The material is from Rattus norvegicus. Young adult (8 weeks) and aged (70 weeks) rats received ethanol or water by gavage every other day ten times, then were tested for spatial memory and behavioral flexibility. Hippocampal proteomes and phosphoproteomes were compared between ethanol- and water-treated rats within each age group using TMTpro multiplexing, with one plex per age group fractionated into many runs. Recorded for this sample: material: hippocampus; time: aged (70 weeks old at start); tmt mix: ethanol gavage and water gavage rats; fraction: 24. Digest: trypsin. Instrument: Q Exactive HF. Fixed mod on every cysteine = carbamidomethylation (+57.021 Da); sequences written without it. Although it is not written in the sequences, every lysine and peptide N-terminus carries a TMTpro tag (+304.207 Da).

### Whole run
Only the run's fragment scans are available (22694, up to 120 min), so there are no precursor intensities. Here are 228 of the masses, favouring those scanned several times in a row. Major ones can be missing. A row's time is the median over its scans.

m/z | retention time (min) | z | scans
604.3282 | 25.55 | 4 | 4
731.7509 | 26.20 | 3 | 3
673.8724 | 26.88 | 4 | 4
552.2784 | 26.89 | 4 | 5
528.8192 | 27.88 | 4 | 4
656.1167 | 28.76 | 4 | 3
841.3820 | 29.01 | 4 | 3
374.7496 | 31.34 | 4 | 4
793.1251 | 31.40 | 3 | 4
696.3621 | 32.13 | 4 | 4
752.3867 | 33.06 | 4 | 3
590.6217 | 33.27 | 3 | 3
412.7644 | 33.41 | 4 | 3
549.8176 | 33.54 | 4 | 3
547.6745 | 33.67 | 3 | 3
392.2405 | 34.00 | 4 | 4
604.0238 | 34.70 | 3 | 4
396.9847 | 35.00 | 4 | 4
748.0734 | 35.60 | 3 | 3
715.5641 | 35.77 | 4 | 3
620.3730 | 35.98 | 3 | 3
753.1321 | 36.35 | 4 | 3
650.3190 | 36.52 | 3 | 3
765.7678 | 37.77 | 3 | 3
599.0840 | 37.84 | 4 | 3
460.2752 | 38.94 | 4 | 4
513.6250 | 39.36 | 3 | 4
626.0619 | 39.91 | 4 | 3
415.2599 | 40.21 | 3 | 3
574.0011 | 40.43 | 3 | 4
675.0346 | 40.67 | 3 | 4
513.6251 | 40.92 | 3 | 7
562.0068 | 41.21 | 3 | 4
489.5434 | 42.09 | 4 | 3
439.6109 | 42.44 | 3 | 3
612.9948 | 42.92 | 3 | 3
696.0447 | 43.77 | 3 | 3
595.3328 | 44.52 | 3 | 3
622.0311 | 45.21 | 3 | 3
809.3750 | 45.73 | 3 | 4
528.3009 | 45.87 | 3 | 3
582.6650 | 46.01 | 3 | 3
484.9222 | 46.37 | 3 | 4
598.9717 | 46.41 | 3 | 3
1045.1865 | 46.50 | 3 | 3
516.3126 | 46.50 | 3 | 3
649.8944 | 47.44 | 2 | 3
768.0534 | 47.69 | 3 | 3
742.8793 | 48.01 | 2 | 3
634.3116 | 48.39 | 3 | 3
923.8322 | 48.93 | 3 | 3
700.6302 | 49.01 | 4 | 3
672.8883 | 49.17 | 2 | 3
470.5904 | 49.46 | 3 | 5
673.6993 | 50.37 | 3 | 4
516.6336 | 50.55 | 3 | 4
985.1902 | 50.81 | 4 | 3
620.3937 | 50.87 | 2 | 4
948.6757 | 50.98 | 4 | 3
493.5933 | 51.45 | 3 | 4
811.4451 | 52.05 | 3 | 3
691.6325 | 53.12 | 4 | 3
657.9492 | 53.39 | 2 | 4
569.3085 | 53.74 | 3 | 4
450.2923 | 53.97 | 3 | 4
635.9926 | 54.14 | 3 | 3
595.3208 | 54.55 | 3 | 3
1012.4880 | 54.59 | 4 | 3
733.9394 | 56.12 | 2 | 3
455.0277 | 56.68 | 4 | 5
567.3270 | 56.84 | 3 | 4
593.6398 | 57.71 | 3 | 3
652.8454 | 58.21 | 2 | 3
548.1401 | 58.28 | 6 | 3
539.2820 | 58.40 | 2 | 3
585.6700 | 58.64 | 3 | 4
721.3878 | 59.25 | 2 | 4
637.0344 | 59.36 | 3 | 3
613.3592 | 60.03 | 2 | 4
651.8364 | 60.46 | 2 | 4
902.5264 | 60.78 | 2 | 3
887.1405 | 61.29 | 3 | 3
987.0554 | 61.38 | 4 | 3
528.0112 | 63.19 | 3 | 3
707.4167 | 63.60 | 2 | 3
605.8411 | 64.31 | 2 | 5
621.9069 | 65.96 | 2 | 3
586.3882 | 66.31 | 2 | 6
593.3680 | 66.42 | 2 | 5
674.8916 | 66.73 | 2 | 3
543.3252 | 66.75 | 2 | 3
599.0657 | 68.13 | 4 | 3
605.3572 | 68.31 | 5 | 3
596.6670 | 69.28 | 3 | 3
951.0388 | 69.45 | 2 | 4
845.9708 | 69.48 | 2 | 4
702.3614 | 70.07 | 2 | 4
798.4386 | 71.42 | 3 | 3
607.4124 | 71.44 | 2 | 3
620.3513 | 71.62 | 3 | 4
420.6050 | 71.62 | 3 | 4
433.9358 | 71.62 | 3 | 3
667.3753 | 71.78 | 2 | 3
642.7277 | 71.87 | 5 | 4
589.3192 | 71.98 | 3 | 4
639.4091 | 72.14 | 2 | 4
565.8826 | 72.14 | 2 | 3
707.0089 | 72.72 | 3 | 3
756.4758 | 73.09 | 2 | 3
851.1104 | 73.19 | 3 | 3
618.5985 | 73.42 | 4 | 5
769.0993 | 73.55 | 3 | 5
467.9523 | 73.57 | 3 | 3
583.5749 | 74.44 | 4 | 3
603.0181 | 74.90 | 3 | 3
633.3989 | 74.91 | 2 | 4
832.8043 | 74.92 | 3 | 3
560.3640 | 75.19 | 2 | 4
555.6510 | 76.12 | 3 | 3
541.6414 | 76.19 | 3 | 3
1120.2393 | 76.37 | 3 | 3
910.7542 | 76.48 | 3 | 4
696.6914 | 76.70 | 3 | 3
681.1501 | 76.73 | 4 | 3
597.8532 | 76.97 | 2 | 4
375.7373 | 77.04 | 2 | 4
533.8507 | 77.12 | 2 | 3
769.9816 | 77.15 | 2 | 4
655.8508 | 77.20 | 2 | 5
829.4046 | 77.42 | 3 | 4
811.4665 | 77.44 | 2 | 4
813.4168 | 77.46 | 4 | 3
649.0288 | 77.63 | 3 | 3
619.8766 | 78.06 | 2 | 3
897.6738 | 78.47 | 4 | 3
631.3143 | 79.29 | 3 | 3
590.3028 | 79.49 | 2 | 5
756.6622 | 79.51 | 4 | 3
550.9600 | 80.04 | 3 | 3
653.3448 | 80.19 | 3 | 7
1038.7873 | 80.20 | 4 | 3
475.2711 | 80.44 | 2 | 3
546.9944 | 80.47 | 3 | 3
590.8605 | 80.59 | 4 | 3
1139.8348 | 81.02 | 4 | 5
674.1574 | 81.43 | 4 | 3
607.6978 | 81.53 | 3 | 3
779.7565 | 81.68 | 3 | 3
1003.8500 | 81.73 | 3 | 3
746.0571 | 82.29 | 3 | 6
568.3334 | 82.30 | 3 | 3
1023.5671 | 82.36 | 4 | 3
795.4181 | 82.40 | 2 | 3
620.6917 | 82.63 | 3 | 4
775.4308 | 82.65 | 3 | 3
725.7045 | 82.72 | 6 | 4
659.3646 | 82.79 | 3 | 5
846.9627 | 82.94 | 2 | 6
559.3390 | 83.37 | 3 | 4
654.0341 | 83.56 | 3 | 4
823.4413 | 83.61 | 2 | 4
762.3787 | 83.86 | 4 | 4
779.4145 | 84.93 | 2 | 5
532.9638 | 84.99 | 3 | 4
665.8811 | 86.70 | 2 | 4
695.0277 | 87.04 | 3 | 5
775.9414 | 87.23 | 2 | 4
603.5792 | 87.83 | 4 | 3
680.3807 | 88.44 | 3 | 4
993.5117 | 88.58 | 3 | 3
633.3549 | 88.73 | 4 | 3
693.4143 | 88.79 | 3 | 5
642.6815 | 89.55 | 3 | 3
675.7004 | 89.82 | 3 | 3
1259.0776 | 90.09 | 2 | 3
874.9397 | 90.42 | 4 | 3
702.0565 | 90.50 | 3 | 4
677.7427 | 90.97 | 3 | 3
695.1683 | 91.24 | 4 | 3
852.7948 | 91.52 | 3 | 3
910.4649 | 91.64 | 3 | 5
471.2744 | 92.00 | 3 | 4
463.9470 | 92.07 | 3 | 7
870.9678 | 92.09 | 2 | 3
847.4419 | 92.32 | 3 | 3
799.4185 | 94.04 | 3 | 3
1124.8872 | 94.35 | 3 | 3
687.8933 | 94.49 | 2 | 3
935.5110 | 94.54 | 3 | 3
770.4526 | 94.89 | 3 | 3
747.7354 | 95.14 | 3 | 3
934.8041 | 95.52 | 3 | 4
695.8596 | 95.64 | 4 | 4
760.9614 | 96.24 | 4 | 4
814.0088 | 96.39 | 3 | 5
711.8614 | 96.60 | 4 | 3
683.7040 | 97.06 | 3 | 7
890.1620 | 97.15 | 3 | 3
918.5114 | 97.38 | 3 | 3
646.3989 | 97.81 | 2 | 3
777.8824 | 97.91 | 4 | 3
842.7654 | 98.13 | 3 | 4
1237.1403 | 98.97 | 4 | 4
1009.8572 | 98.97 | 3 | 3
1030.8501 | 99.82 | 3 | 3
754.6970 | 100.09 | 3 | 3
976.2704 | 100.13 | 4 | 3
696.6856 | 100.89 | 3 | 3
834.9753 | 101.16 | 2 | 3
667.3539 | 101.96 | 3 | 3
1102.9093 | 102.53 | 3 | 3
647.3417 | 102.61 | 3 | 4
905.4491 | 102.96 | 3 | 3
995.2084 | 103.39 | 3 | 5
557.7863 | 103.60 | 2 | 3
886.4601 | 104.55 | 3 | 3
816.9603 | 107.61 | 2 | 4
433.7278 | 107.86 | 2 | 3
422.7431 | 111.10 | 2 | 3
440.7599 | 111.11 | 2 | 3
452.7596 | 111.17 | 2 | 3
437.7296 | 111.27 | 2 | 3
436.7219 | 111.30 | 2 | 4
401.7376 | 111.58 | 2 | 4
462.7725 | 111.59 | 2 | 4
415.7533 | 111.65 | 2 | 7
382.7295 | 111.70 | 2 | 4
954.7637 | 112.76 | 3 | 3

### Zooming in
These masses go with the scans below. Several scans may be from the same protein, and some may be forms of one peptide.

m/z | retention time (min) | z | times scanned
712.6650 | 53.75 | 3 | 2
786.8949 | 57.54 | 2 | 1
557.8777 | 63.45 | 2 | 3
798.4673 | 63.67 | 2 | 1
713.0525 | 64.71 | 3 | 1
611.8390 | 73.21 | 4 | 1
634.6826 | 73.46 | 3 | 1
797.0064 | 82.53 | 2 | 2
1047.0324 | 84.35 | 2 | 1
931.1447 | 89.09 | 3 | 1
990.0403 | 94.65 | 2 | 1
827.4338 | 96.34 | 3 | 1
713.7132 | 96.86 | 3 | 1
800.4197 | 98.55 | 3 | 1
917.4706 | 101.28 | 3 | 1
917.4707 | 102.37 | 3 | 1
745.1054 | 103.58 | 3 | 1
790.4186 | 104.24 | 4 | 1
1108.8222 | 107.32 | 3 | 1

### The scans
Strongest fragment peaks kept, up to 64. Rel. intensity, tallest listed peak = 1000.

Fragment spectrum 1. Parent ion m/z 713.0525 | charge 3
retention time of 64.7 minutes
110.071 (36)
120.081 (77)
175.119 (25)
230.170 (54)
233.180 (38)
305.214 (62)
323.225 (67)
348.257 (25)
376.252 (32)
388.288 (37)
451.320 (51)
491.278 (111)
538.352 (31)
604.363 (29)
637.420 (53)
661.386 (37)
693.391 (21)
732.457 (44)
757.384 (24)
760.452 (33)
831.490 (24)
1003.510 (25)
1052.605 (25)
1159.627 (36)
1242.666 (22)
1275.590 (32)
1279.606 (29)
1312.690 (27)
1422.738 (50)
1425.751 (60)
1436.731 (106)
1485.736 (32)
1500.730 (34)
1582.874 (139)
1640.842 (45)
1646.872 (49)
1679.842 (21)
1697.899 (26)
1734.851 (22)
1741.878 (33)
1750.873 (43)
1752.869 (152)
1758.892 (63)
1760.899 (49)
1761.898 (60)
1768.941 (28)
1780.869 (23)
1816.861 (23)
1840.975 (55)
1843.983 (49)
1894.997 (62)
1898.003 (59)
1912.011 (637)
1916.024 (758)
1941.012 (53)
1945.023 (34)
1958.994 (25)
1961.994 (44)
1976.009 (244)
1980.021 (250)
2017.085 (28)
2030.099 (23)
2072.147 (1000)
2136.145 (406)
Peak annotations:
451.32	y1
538.35	y2
637.42	y3
1159.63	y9
1646.87	y14
1761.90	y15
376.25	b1
491.28	b2
604.36	b3
661.39	b4
760.45	b5
831.49	b6
1500.73	b13
1242.67	y10-CH4SO
1582.87	y14-CH4SO
1697.90	y15-CH4SO
1436.73	b13-CH4SO
348.26	a1
732.46	a5
305.21	whole tag
Peptide: ADIGVAM[Oxidation]GIAGSDVSK with a sodium ion in place of a proton (+21.982 Da); the site is not settled
Confidence in the match: 0.40
Protein: Sodium/potassium-transporting ATPase subunit alpha-3 (Atp1a3, P06687), if the peptide is right

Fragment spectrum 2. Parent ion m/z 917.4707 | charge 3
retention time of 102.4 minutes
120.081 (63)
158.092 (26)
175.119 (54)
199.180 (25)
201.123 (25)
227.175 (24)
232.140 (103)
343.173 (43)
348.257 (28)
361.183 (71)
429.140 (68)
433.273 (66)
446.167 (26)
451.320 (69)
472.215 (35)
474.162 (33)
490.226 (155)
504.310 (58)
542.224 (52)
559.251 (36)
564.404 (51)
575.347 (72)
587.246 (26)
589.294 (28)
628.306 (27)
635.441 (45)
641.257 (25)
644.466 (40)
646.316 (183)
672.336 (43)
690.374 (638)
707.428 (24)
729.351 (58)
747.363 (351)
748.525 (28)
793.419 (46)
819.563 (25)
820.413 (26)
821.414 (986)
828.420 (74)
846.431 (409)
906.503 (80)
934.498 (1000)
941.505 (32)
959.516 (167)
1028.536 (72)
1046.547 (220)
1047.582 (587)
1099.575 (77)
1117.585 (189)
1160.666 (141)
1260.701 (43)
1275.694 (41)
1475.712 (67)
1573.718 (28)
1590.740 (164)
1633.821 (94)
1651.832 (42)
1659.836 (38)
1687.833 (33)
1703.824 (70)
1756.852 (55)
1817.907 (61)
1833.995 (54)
Peak annotations:
175.12	y1
232.14	y2
361.18	y3
490.23	y4
589.29	y5
646.32	y6
747.36	y7
846.43	y8
959.52	y9
1046.55	y10
1117.59	y11
1475.71	y14
1590.74	y15
1703.82	y16
433.27	b1
504.31	b2
575.35	b3
690.37	b4
821.41	b5
934.50	b6
1047.58	b7
1160.67	b8
1275.69	b9
1633.82	b12
158.09	y1-NH3
343.17	y3-H2O
472.22	y4-H2O
628.31	y6-H2O
729.35	y7-H2O
828.42	y8-H2O
941.51	y9-H2O
1028.54	y10-H2O
1099.58	y11-H2O
1573.72	y15-NH3
1687.83	b13-NH3
793.42	a5
906.50	a6
199.18	int(IL-CO)
201.12	int(SI)
227.18	int(IL)
474.16	int(DD[Dehydrated]NF)
120.08	immonium F
Peptide: QAADMILLDD[Dehydrated]NFASIVTGVEEGR
Confidence in the match: 0.85
Protein: Sodium/potassium-transporting ATPase subunit alpha-3 (Atp1a3, P06687) (or a close relative)

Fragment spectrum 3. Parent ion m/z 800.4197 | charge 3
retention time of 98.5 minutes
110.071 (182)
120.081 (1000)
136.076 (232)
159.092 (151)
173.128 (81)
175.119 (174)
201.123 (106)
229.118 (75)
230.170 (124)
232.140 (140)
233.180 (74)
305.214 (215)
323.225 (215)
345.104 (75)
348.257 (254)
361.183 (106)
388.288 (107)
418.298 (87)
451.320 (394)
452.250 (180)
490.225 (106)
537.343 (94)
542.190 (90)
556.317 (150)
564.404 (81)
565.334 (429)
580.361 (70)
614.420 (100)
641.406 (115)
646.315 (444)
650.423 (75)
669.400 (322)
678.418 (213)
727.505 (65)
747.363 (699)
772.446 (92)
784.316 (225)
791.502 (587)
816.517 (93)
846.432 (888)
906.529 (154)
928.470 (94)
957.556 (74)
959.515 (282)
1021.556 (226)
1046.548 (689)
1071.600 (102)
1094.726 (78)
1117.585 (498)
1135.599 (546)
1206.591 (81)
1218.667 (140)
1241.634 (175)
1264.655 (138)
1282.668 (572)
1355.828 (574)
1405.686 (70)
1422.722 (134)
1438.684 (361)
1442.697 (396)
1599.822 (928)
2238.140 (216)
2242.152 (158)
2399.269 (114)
Against scan 2, this peptide measures about 351.15 Da lighter. The peaks in common include scan 2's y3, y4, y6, y7, y8, y9, y10 and y11. Moved by the same mass: that scan's b12 to 1282.67 (b8 here).
Peak annotations:
175.12	y1
232.14	y2
361.18	y3
490.23	y4
646.32	y6
747.36	y7
846.43	y8
959.52	y9
1046.55	y10
1117.59	y11
1264.66	y12
452.25	b1
565.33	b2
678.42	b3
791.50	b4
906.53	b5
1021.56	b6
1135.60	b7
1282.67	b8
614.42	b3-CH4SO
727.51	b4-CH4SO
957.56	b6-CH4SO
1071.60	b7-CH4SO
1218.67	b8-CH4SO
1422.72	b10-H2O
537.34	a2
650.42	a3
173.13	int(SI-CO)
201.12	int(SI)
229.12	int(LD)
345.10	int(DDN)
120.08	immonium F
305.21	whole tag
Peptide: M[Oxidation]ILLDDNFASIVTGVEEGR
Confidence in the match: 0.99
Protein: Sodium/potassium-transporting ATPase subunit alpha-3 (Atp1a3, P06687) (or a close relative)

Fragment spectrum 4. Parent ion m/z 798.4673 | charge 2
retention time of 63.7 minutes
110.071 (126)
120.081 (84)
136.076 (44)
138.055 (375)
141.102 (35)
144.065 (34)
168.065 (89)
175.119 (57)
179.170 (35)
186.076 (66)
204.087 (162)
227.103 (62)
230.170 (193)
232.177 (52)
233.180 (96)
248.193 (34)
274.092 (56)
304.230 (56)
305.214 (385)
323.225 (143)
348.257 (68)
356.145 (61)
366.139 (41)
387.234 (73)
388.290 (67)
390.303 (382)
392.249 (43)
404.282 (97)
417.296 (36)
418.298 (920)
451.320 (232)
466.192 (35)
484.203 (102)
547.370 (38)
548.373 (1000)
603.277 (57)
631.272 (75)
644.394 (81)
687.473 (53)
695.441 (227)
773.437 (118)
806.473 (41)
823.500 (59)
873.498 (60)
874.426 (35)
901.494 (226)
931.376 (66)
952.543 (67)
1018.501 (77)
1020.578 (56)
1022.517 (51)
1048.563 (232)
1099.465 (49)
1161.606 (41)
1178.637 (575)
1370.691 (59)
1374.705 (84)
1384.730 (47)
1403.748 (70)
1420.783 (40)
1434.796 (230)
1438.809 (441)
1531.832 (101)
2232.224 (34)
Peak annotations:
451.32	y1
548.37	y2
695.44	y3
823.50	y4
952.54	y5
1178.64	y7
418.30	b1
644.39	b3
773.44	b4
901.49	b5
1048.56	b6
806.47	y4-NH3
1161.61	y7-NH3
390.30	a1
873.50	a5
227.10	int(PE)
356.15	int(PEE)
484.20	int(PEEQ)
631.27	int(PEEQF)
120.08	immonium F
305.21	whole tag
Peptide: LPEEQFPK
Confidence in the match: 0.99
Protein: Sodium/potassium-transporting ATPase subunit alpha-3 (Atp1a3, P06687)

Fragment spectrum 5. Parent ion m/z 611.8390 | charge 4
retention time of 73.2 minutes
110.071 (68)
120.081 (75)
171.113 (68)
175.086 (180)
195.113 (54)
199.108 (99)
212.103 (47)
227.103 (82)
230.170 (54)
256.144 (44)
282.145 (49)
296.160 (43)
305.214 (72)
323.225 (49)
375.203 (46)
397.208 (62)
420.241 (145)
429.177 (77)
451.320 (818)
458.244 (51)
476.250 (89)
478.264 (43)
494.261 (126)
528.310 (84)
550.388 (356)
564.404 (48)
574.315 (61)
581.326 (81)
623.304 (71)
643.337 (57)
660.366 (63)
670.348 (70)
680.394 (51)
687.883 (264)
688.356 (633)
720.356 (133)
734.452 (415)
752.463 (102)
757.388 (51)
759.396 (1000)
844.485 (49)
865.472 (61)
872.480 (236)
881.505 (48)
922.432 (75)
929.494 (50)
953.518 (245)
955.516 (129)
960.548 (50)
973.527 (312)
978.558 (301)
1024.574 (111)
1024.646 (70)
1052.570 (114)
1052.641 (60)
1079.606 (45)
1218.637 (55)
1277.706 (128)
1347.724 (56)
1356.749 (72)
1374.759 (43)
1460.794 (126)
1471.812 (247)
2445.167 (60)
Peak annotations:
451.32	y1
550.39	y2
752.46	y3
881.51	y4
978.56	y5
1079.61	y6
1277.71	y8
1374.76	y9
687.88	y9^2
1471.81	y10
420.24	b1
574.32	b3
688.36	b4
759.40	b5
872.48	b6
973.53	b7
734.45	y3-H2O
960.55	y5-H2O
1356.75	y9-H2O
670.35	b4-H2O
955.52	b7-H2O
1052.57	b8-H2O
1347.72	b11-H2O
660.37	a4
844.49	a6
171.11	int(TP-CO)
195.11	int(PP)
199.11	int(TP)
212.10	int(PN)
227.10	int(PE)
296.16	int(TPP)
397.21	int(PPTT)
429.18	int(PEW[Oxidation])
494.26	int(PPPTT)
623.30	int(PPTTPE)
305.21	whole tag
Peptide: DGPNALTPPPTTPEW[Oxidation]VK
Confidence in the match: 0.90
Protein: Sodium/potassium-transporting ATPase subunit alpha-3 (Atp1a3, P06687) (or a close relative)

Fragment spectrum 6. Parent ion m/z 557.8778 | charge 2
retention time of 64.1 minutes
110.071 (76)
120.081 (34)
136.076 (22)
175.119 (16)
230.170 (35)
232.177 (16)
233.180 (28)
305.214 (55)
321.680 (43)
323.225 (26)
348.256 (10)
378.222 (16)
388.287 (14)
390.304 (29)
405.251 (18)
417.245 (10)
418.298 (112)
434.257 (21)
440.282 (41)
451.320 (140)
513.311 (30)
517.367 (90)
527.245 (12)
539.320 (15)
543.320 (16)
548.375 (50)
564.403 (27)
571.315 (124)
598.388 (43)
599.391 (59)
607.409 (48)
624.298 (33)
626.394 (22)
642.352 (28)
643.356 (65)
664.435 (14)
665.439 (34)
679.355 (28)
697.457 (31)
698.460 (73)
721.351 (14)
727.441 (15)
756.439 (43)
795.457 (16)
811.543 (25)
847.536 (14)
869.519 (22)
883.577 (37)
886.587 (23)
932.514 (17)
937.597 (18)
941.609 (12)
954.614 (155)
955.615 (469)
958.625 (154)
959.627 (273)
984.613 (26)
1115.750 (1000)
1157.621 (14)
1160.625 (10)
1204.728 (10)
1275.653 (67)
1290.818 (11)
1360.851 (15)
Peak annotations: no ion series assigned
Peptide: unknown

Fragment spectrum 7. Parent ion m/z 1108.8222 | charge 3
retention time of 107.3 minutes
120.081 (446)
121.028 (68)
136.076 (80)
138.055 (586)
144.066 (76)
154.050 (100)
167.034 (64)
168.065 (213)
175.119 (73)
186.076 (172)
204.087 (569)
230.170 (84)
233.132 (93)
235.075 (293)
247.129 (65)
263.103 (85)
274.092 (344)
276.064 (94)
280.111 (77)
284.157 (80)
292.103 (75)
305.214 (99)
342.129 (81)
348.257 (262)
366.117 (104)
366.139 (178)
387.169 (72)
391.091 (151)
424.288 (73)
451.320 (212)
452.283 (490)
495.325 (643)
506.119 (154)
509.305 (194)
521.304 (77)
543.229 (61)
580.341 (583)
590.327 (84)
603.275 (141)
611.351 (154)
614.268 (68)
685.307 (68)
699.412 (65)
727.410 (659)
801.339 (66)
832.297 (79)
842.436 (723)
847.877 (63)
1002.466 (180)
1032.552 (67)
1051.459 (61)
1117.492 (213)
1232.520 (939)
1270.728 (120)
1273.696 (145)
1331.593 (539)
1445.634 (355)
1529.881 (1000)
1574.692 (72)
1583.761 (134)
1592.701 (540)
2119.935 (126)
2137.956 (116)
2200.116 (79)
Peak annotations:
247.13	y2
509.31	b2
580.34	b3
727.41	b4
842.44	b5
1002.47	b6
1117.49	b7
1232.52	b8
1331.59	b9
1445.63	b10
1592.70	b11
1574.69	b11-H2O
2119.94	b16-NH3
699.41	a4
235.08	int(SM[Oxidation])
263.10	int(FD)
276.06	int(DC)
366.12	int(MSM[Oxidation])
391.09	int(DCD)
506.12	int(DCDD)
120.08	immonium F
305.21	whole tag
Peptide: GFAFDCDDVNFTTDNLCFVGLMSM[Oxidation]ID
Confidence in the match: 0.45
Alternative assignments: GFAFDCDDVNFTTDNLCFVGLM[Oxidation]SMID, 0.45
Protein: Sodium/potassium-transporting ATPase subunit alpha-3 (Atp1a3, P06687)

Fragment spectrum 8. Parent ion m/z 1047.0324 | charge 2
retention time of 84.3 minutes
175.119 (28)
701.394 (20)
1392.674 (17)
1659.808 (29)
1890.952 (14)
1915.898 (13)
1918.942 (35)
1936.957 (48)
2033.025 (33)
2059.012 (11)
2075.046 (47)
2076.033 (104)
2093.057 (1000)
Peak annotations:
175.12	y1
701.39	y7
1659.81	y15
1392.67	b9
1918.94	b15
1890.95	a15
2093.06	prec
Peptide: EAFQNAYLELGGLGER, carrying a sodium ion in place of a proton (+21.982 Da) at an undetermined site
Confidence in the match: 0.40
Protein: Sodium/potassium-transporting ATPase subunit alpha-3 (Atp1a3, P06687), if the peptide is right

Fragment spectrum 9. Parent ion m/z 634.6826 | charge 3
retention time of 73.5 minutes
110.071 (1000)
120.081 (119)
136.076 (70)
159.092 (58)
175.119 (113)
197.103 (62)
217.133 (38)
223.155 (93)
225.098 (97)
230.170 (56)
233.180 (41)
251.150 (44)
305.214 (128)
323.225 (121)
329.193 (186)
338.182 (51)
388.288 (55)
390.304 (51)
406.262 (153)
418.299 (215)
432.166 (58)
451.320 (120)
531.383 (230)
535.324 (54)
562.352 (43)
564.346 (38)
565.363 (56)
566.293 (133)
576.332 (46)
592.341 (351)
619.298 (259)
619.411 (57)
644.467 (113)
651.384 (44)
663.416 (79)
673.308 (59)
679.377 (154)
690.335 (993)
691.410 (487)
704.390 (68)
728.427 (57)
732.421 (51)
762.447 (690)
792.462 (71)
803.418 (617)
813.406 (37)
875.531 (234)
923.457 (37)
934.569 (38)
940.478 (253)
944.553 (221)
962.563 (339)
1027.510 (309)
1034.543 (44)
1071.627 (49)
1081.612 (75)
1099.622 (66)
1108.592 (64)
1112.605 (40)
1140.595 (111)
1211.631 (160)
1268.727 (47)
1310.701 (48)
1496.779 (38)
Peak annotations:
175.12	y1
225.10	y3^2
619.30	y5
690.34	y6
803.42	y7
940.48	y8
1027.51	y9
1140.60	y10
1211.63	y11
1310.70	y12
1496.78	y13
406.26	b1
592.34	b2
691.41	b3
762.45	b4
875.53	b5
962.56	b6
1099.62	b7
432.17	y3-NH3
673.31	y6-NH3
923.46	y8-NH3
944.55	b6-H2O
1081.61	b7-H2O
564.35	a2
663.42	a3
934.57	a6
1071.63	a7
223.16	int(HI-CO)
251.15	int(HI)
338.18	int(LSH)
110.07	immonium H
159.09	immonium W
305.21	whole tag
Peptide: TWVALSHIAGLCNR
Confidence in the match: 0.99
Protein: Sodium/potassium-transporting ATPase subunit alpha-3 (Atp1a3, P06687)

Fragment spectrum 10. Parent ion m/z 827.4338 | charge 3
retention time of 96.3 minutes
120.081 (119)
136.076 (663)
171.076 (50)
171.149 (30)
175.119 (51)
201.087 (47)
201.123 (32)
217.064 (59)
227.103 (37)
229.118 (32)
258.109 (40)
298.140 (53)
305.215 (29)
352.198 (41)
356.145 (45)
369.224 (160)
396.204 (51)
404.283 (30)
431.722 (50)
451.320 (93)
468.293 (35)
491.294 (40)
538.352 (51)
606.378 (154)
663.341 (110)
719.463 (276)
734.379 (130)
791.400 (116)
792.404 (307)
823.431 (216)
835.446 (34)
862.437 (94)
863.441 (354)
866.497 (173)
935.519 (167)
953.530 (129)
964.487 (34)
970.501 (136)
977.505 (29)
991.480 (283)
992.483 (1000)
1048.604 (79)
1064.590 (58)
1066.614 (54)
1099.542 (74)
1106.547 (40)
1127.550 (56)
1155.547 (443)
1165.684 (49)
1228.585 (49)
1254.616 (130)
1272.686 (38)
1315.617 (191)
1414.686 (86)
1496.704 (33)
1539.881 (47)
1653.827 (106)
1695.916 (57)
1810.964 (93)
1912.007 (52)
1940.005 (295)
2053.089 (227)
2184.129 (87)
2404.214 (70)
Peak annotations:
175.12	y1
369.22	y3
468.29	y4
823.43	y7
970.50	y8
1099.54	y9
1228.59	y10
1315.62	y11
1414.69	y12
663.34	y17^3
606.38	b3
719.46	b4
866.50	b5
953.53	b6
1066.61	b7
1165.68	b8
352.20	y3-NH3
935.52	b6-H2O
1048.60	b7-H2O
356.15	int(PEE)
120.08	immonium F
305.22	whole tag
Peptide: TSLIM[Oxidation]SLVSEEFPEEVPPR
Confidence in the match: 0.99
Protein: Mitochondrial Rho GTPase (Rhot1, A1L1L6)

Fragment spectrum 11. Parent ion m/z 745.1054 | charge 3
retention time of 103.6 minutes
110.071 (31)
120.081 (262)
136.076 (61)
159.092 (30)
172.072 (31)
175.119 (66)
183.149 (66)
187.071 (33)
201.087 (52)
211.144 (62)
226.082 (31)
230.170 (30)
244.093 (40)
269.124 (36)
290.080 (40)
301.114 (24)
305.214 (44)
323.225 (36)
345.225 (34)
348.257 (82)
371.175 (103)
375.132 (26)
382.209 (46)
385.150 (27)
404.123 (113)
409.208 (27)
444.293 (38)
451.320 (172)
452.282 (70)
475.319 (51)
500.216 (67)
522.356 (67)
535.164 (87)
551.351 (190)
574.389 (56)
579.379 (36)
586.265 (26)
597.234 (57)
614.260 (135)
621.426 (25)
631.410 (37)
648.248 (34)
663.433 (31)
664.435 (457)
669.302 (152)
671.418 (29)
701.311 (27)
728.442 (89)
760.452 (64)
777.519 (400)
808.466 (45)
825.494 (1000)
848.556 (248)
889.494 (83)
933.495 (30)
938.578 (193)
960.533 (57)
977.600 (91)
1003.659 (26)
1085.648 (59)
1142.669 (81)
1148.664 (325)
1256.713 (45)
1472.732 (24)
Peak annotations:
175.12	y1
345.23	y3
444.29	y4
671.42	y6
728.44	y7
825.49	y8
938.58	y9
1085.65	y10
1142.67	y11
1256.71	y12
452.28	b1
551.35	b2
664.44	b3
777.52	b4
848.56	b5
977.60	b6
1148.66	b8
808.47	y8-NH3
172.07	int(NG)
183.15	int(LP-CO)
201.09	int(AE)
211.14	int(LP)
226.08	int(EN-H2O)
244.09	int(EN)
269.12	int(PGN)
301.11	int(ENG)
382.21	int(LPGN)
120.08	immonium F
305.21	whole tag
Peptide: FVILAENGFLPGNLVGIR
Confidence in the match: 0.99
Protein: Sodium/potassium-transporting ATPase subunit alpha-3 (Atp1a3, P06687)

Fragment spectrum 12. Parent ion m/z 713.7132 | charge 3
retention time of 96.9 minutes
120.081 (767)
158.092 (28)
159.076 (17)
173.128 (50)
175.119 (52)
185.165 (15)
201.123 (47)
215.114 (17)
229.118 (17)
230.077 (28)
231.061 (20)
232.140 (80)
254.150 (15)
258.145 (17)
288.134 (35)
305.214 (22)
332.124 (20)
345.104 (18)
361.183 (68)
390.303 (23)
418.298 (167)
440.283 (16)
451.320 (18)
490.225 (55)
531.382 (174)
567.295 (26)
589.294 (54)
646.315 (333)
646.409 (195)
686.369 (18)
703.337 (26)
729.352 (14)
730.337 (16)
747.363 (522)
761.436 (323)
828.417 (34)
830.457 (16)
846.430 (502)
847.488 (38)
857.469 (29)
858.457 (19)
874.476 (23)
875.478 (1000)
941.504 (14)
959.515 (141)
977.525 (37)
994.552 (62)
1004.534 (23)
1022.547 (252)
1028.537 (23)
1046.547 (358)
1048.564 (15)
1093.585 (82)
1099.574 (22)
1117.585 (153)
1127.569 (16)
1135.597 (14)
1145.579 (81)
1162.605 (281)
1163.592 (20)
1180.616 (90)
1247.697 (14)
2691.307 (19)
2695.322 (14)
Relative to scan 3, this peptide measures about 260.12 Da lighter. Shared peaks include that scan's y3, y4, y6, y7, y8, y9, y10 and y11. Moved by the same mass: that scan's b3 to 418.30 (b1 here), b4 to 531.38 (b2 here), b5 to 646.41 (b3 here), b6 to 761.44 (b4 here), b7 to 875.48 (b5 here).
Peak annotations:
175.12	y1
232.14	y2
361.18	y3
490.23	y4
589.29	y5
646.32	y6
747.36	y7
846.43	y8
959.52	y9
1046.55	y10
1117.59	y11
418.30	b1
531.38	b2
646.41	b3
761.44	b4
875.48	b5
1022.55	b6
1093.59	b7
1180.62	b8
158.09	y1-NH3
215.11	y2-NH3
729.35	y7-H2O
730.34	y7-NH3
828.42	y8-H2O
941.50	y9-H2O
1028.54	y10-H2O
1099.57	y11-H2O
857.47	b5-H2O
858.46	b5-NH3
1004.53	b6-H2O
1162.61	b8-H2O
1163.59	b8-NH3
390.30	a1
847.49	a5
994.55	a6
159.08	int(AS)
173.13	int(SI-CO)
201.12	int(SI)
229.12	int(LD)
230.08	int(DN)
231.06	int(DD)
258.15	int(VTG)
345.10	int(DDN)
120.08	immonium F
305.21	whole tag
Peptide: LLDDNFASIVTGVEEGR
Confidence in the match: 0.99
Protein: Sodium/potassium-transporting ATPase subunit alpha-3 (Atp1a3, P06687) (or a close relative)

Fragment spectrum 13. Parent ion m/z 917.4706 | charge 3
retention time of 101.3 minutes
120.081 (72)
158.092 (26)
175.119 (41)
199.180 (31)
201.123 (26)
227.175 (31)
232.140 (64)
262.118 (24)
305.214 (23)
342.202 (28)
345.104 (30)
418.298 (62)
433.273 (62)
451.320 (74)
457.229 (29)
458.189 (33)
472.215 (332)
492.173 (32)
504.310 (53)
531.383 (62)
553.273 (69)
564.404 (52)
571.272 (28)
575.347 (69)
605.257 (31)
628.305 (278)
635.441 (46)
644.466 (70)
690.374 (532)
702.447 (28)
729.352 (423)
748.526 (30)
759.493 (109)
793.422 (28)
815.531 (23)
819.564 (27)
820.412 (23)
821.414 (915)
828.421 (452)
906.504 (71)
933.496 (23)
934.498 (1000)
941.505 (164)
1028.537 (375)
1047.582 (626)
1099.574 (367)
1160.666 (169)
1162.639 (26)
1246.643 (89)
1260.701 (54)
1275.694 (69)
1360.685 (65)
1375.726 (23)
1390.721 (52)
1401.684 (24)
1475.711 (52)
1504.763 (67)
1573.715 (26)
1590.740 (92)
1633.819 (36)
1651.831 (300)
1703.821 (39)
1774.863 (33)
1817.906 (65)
Peak annotations:
175.12	y1
232.14	y2
472.22	y4
628.31	y6
729.35	y7
828.42	y8
941.51	y9
1028.54	y10
1099.57	y11
1246.64	y12
1360.69	y13
1475.71	y14
1590.74	y15
1703.82	y16
433.27	b1
504.31	b2
575.35	b3
690.37	b4
821.41	b5
934.50	b6
1047.58	b7
1160.67	b8
1275.69	b9
1390.72	b10
1504.76	b11
1651.83	b12
158.09	y1-NH3
553.27	y5-H2O
1573.72	y15-NH3
1633.82	b12-H2O
793.42	a5
906.50	a6
199.18	int(IL-CO)
201.12	int(SI)
227.18	int(IL)
262.12	int(NF)
342.20	int(LLD)
345.10	int(DDN)
457.23	int(LLDD)
458.19	int(LDDN)
492.17	int(DDNF)
120.08	immonium F
305.21	whole tag
Peptide: QAADMILLDDNFASIVTGVE[Dehydrated]EGR
Confidence in the match: 0.45
Alternative assignments: QAADMILLDDNFASIVTGVEE[Dehydrated]GR, 0.45
Protein: Sodium/potassium-transporting ATPase subunit alpha-3 (Atp1a3, P06687) (or a close relative)

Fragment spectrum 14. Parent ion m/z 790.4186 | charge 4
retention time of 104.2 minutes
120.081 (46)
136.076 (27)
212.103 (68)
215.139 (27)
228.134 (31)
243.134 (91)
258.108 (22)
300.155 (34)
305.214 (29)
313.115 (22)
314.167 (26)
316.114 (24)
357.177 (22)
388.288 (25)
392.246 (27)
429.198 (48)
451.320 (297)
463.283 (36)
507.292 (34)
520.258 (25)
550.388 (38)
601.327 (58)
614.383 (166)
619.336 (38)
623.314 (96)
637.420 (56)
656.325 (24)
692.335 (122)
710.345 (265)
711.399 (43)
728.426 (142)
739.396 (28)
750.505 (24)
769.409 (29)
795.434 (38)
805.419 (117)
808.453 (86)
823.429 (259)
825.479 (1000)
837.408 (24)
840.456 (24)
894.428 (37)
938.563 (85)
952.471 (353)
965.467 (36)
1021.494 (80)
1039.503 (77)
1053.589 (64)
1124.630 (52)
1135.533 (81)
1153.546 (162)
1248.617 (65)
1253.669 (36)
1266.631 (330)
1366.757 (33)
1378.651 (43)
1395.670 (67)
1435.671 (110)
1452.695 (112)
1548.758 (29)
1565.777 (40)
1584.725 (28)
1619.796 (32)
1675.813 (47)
Peak annotations:
451.32	y1
614.38	y2
728.43	y3
825.48	y4
938.56	y5
1053.59	y6
1124.63	y7
1253.67	y8
1366.76	y9
392.25	b1
463.28	b2
623.31	b3
710.35	b4
823.43	b5
952.47	b6
1039.50	b7
1153.55	b8
1266.63	b9
1395.67	b10
1452.70	b11
1565.78	b12
711.40	y3-NH3
808.45	y4-NH3
692.34	b4-H2O
805.42	b5-H2O
1021.49	b7-H2O
1135.53	b8-H2O
1248.62	b9-H2O
1378.65	b10-NH3
1435.67	b11-NH3
1548.76	b12-NH3
1619.80	b13-NH3
1675.81	b14-H2O
795.43	a5
212.10	int(PN)
215.14	int(LE-CO)
228.13	int(NL)
243.13	int(LE)
300.16	int(LEG)
316.11	int(EAD)
357.18	int(NLE)
429.20	int(LEAD)
136.08	immonium Y
305.21	whole tag
Peptide: SACSLESNLEGLAGVLEADLPNYK
Confidence in the match: 0.99
Protein: Nuclear cap-binding protein subunit 1 (Ncbp1, Q56A27)

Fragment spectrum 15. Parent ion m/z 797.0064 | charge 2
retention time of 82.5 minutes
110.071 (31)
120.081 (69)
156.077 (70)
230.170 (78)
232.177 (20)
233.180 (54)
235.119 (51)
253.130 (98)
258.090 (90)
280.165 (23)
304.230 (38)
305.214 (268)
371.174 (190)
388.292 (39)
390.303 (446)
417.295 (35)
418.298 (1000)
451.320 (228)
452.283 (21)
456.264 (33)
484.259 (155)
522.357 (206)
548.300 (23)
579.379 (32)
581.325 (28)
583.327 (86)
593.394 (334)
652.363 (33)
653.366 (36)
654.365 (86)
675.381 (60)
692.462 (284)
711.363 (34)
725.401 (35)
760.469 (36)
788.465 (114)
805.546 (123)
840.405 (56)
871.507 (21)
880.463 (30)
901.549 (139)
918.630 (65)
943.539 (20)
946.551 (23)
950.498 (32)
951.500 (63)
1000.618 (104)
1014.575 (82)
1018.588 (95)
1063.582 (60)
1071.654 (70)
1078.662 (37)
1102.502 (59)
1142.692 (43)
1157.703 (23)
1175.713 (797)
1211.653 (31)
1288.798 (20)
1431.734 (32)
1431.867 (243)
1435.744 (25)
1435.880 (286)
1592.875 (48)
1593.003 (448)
Peak annotations:
451.32	y1
522.36	y2
593.39	y3
692.46	y4
805.55	y5
918.63	y6
1078.66	y7
1175.71	y8
418.30	b1
675.38	b3
788.47	b4
901.55	b5
1000.62	b6
1071.65	b7
1142.69	b8
390.30	a1
760.47	a4
1593.00	prec
258.09	int(PC)
371.17	int(PCL)
484.26	int(PCLI)
583.33	int(PCLIV)
654.37	int(PCLIVA)
305.21	whole tag
Peptide: IPCLIVAAK
Confidence in the match: 0.99
Protein: Mitochondrial Rho GTPase (Rhot1, A1L1L6)

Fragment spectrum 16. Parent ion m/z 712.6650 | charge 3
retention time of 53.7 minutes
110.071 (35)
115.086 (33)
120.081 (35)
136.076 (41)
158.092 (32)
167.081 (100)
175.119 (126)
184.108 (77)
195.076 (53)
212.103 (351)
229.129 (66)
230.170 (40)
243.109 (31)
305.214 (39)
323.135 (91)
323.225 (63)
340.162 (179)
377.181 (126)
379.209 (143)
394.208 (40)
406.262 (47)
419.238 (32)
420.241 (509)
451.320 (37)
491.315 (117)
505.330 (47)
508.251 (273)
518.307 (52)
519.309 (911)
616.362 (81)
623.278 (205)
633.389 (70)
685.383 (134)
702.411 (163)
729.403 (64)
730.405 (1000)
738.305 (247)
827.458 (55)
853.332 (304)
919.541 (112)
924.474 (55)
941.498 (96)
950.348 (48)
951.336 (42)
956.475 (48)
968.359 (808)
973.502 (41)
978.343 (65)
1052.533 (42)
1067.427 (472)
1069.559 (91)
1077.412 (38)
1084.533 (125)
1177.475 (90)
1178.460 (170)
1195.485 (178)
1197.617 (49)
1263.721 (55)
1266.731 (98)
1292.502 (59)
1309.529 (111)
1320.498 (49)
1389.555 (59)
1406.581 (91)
Peak annotations:
175.12	y1
379.21	y3
508.25	y4
623.28	y5
738.31	y6
853.33	y7
968.36	y8
1067.43	y9
1195.49	y10
1309.53	y11
1406.58	y12
420.24	b1
519.31	b2
616.36	b3
730.41	b4
827.46	b5
941.50	b6
1069.56	b7
158.09	y1-NH3
950.35	y8-H2O
951.34	y8-NH3
1177.48	y10-H2O
1178.46	y10-NH3
1292.50	y11-NH3
1389.56	y12-NH3
924.47	b6-NH3
1052.53	b7-NH3
491.32	a2
702.41	a4
184.11	int(PN-CO)
212.10	int(PN)
243.11	int(NQ)
340.16	int(PNQ)
120.08	immonium F
305.21	whole tag
Peptide: DVPNPNQVDDDDEGFR
Confidence in the match: 0.99
Protein: Nuclear cap-binding protein subunit 1 (Ncbp1, Q56A27)

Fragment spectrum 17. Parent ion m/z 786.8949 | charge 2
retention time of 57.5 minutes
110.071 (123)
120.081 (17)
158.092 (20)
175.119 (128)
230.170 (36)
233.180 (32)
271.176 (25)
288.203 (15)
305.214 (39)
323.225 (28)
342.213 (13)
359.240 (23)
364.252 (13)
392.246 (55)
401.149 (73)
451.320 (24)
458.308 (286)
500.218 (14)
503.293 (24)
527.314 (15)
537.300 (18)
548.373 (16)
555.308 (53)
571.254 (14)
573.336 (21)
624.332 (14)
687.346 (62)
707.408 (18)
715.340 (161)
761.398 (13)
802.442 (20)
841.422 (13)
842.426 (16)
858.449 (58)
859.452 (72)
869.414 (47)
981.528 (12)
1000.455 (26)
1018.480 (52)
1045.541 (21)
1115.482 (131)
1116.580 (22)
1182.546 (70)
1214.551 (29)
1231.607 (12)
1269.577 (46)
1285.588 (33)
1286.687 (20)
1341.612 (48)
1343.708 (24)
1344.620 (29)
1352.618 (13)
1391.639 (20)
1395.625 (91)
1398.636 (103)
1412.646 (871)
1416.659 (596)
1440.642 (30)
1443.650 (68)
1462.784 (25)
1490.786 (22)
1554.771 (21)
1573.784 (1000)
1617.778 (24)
Peak annotations:
175.12	y1
288.20	y2
359.24	y3
458.31	y4
573.34	y5
761.40	y7
858.45	y8
1018.48	y9
392.25	b1
555.31	b2
715.34	b3
869.41	b5
1000.46	b6
1115.48	b7
1214.55	b8
1285.59	b9
158.09	y1-NH3
271.18	y2-NH3
342.21	y3-NH3
841.42	y8-NH3
537.30	b2-H2O
364.25	a1
527.31	a2
687.35	a3
401.15	int(PGMD)
500.22	int(PGMDV)
571.25	int(PGMDVA)
305.21	whole tag
Peptide: SYCPGMDVALR
Confidence in the match: 0.99
Protein: Sodium/potassium-transporting ATPase subunit alpha-3 (Atp1a3, P06687)

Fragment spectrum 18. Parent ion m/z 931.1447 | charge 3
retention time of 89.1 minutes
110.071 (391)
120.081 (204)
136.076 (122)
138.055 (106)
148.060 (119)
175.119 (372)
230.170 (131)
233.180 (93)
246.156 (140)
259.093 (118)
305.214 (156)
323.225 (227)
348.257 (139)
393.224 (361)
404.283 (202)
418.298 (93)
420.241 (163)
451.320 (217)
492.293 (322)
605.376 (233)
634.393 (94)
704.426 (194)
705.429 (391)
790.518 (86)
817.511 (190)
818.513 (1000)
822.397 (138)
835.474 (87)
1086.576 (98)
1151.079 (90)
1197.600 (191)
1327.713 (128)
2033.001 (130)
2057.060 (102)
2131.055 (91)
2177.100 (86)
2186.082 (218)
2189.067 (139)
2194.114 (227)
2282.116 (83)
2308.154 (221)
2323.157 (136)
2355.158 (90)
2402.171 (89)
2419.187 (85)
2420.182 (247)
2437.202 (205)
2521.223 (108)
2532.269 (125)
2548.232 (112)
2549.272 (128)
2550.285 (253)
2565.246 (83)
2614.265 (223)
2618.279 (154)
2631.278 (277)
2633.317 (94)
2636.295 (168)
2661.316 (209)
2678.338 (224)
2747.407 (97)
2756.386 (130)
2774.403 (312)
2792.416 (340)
Peak annotations:
175.12	y1
246.16	y2
393.22	y3
492.29	y4
605.38	y5
835.47	y7
1086.58	y9
1327.71	y11
420.24	b1
1197.60	y10-NH3
2355.16	y20-NH3
2282.12	b17-H2O
110.07	immonium H
120.08	immonium F
305.21	whole tag
Peptide: DFT[Dehydrated]SEQIDEILQNHTEIVFAR
Confidence in the match: 0.10
Alternative assignments: DFTS[Dehydrated]EQIDEILQNHTEIVFAR, 0.10; DFTSEQID[Dehydrated]EILQNHTEIVFAR, 0.05; DFTSE[Dehydrated]QIDEILQNHTEIVFAR, 0.05
Protein: Sodium/potassium-transporting ATPase subunit alpha-3 (Atp1a3, P06687), if the peptide is right

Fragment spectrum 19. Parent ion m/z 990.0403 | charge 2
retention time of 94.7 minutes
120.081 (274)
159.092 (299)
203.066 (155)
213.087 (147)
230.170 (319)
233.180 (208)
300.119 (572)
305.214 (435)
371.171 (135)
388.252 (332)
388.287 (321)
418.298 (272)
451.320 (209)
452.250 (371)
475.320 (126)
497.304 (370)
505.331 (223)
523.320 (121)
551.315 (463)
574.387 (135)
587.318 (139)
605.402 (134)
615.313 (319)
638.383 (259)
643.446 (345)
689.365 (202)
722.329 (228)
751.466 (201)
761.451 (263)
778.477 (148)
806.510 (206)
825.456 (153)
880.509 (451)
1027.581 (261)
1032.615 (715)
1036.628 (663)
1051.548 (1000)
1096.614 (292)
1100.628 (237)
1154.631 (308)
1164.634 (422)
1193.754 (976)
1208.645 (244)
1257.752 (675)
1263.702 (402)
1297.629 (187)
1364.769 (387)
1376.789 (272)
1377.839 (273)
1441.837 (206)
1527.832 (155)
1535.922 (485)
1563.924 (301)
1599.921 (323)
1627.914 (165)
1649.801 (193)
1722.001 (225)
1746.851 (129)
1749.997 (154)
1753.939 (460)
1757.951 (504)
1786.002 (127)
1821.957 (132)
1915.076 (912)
Peak annotations:
722.33	y5
1154.63	y6
1364.77	y8
1527.83	y9
452.25	b1
615.31	b2
825.46	b4
1257.75	b5
1441.84	b7
1627.91	b8
551.32	b2-CH4SO
761.45	b4-CH4SO
1193.75	b5-CH4SO
1377.84	b7-CH4SO
1563.92	b8-CH4SO
1750.00	b9-CH4SO
587.32	a2
1599.92	a8
120.08	immonium F
159.09	immonium W
305.21	whole tag
Peptide: M[Oxidation]YPLKPSWWF
Confidence in the match: 0.99
Protein: Sodium/potassium-transporting ATPase subunit alpha-3 (Atp1a3, P06687)

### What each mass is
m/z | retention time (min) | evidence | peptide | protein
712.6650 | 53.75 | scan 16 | DVPNPNQVDDDDEGFR | Ncbp1
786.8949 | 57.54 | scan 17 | SYCPGMDVALR | Atp1a3
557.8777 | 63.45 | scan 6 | unassigned | -
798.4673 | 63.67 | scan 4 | LPEEQFPK | Atp1a3
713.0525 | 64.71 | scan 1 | ADIGVAM[Oxidation]GIAGSDVSK, carrying a sodium ion in place of a proton (+21.982 Da) at an undetermined site (only a guess) | Atp1a3, if the peptide is right
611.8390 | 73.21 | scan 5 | DGPNALTPPPTTPEW[Oxidation]VK | Atp1a3 (or a close relative)
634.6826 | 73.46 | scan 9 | TWVALSHIAGLCNR | Atp1a3
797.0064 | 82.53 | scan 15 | IPCLIVAAK | Rhot1
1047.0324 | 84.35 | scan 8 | EAFQNAYLELGGLGER, carrying a sodium ion in place of a proton (+21.982 Da) at an undetermined site (only a guess) | Atp1a3, if the peptide is right
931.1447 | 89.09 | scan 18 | DFT[Dehydrated]SEQIDEILQNHTEIVFAR (only a guess) | Atp1a3, if the peptide is right
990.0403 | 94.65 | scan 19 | M[Oxidation]YPLKPSWWF | Atp1a3
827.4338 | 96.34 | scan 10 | TSLIM[Oxidation]SLVSEEFPEEVPPR | Rhot1
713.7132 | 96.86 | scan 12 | LLDDNFASIVTGVEEGR | Atp1a3 (or a close relative)
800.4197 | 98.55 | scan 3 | M[Oxidation]ILLDDNFASIVTGVEEGR | Atp1a3 (or a close relative)
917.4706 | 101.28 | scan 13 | QAADMILLDDNFASIVTGVE[Dehydrated]EGR (site uncertain) | Atp1a3 (or a close relative)
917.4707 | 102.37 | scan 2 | QAADMILLDD[Dehydrated]NFASIVTGVEEGR | Atp1a3 (or a close relative)
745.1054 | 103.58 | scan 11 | FVILAENGFLPGNLVGIR | Atp1a3
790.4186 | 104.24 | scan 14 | SACSLESNLEGLAGVLEADLPNYK | Ncbp1
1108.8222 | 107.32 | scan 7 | GFAFDCDDVNFTTDNLCFVGLMSM[Oxidation]ID (site uncertain) | Atp1a3

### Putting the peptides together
- Scans 2, 3, 4, 5, 7, 9, 11, 12, 13, 17 and 19: 10 peptides of Sodium/potassium-transporting ATPase subunit alpha-3 (Atp1a3, P06687). These scans cover residues 65-81, 407-420, 550-583, 734-756, 860-877 and 959-979 of its 1013 residues. 4 of the peptides could also come from a close relative. Scans 1, 8 and 18 may belong here too.
- Scans 10 and 15: 2 peptides of Mitochondrial Rho GTPase (Rhot1, A1L1L6). These scans cover residues 31-49 and 533-541 of its 631 residues.
- Scans 14 and 16: 2 peptides of Nuclear cap-binding protein subunit 1 (Ncbp1, Q56A27). These scans cover residues 42-65 and 523-538 of its 790 residues.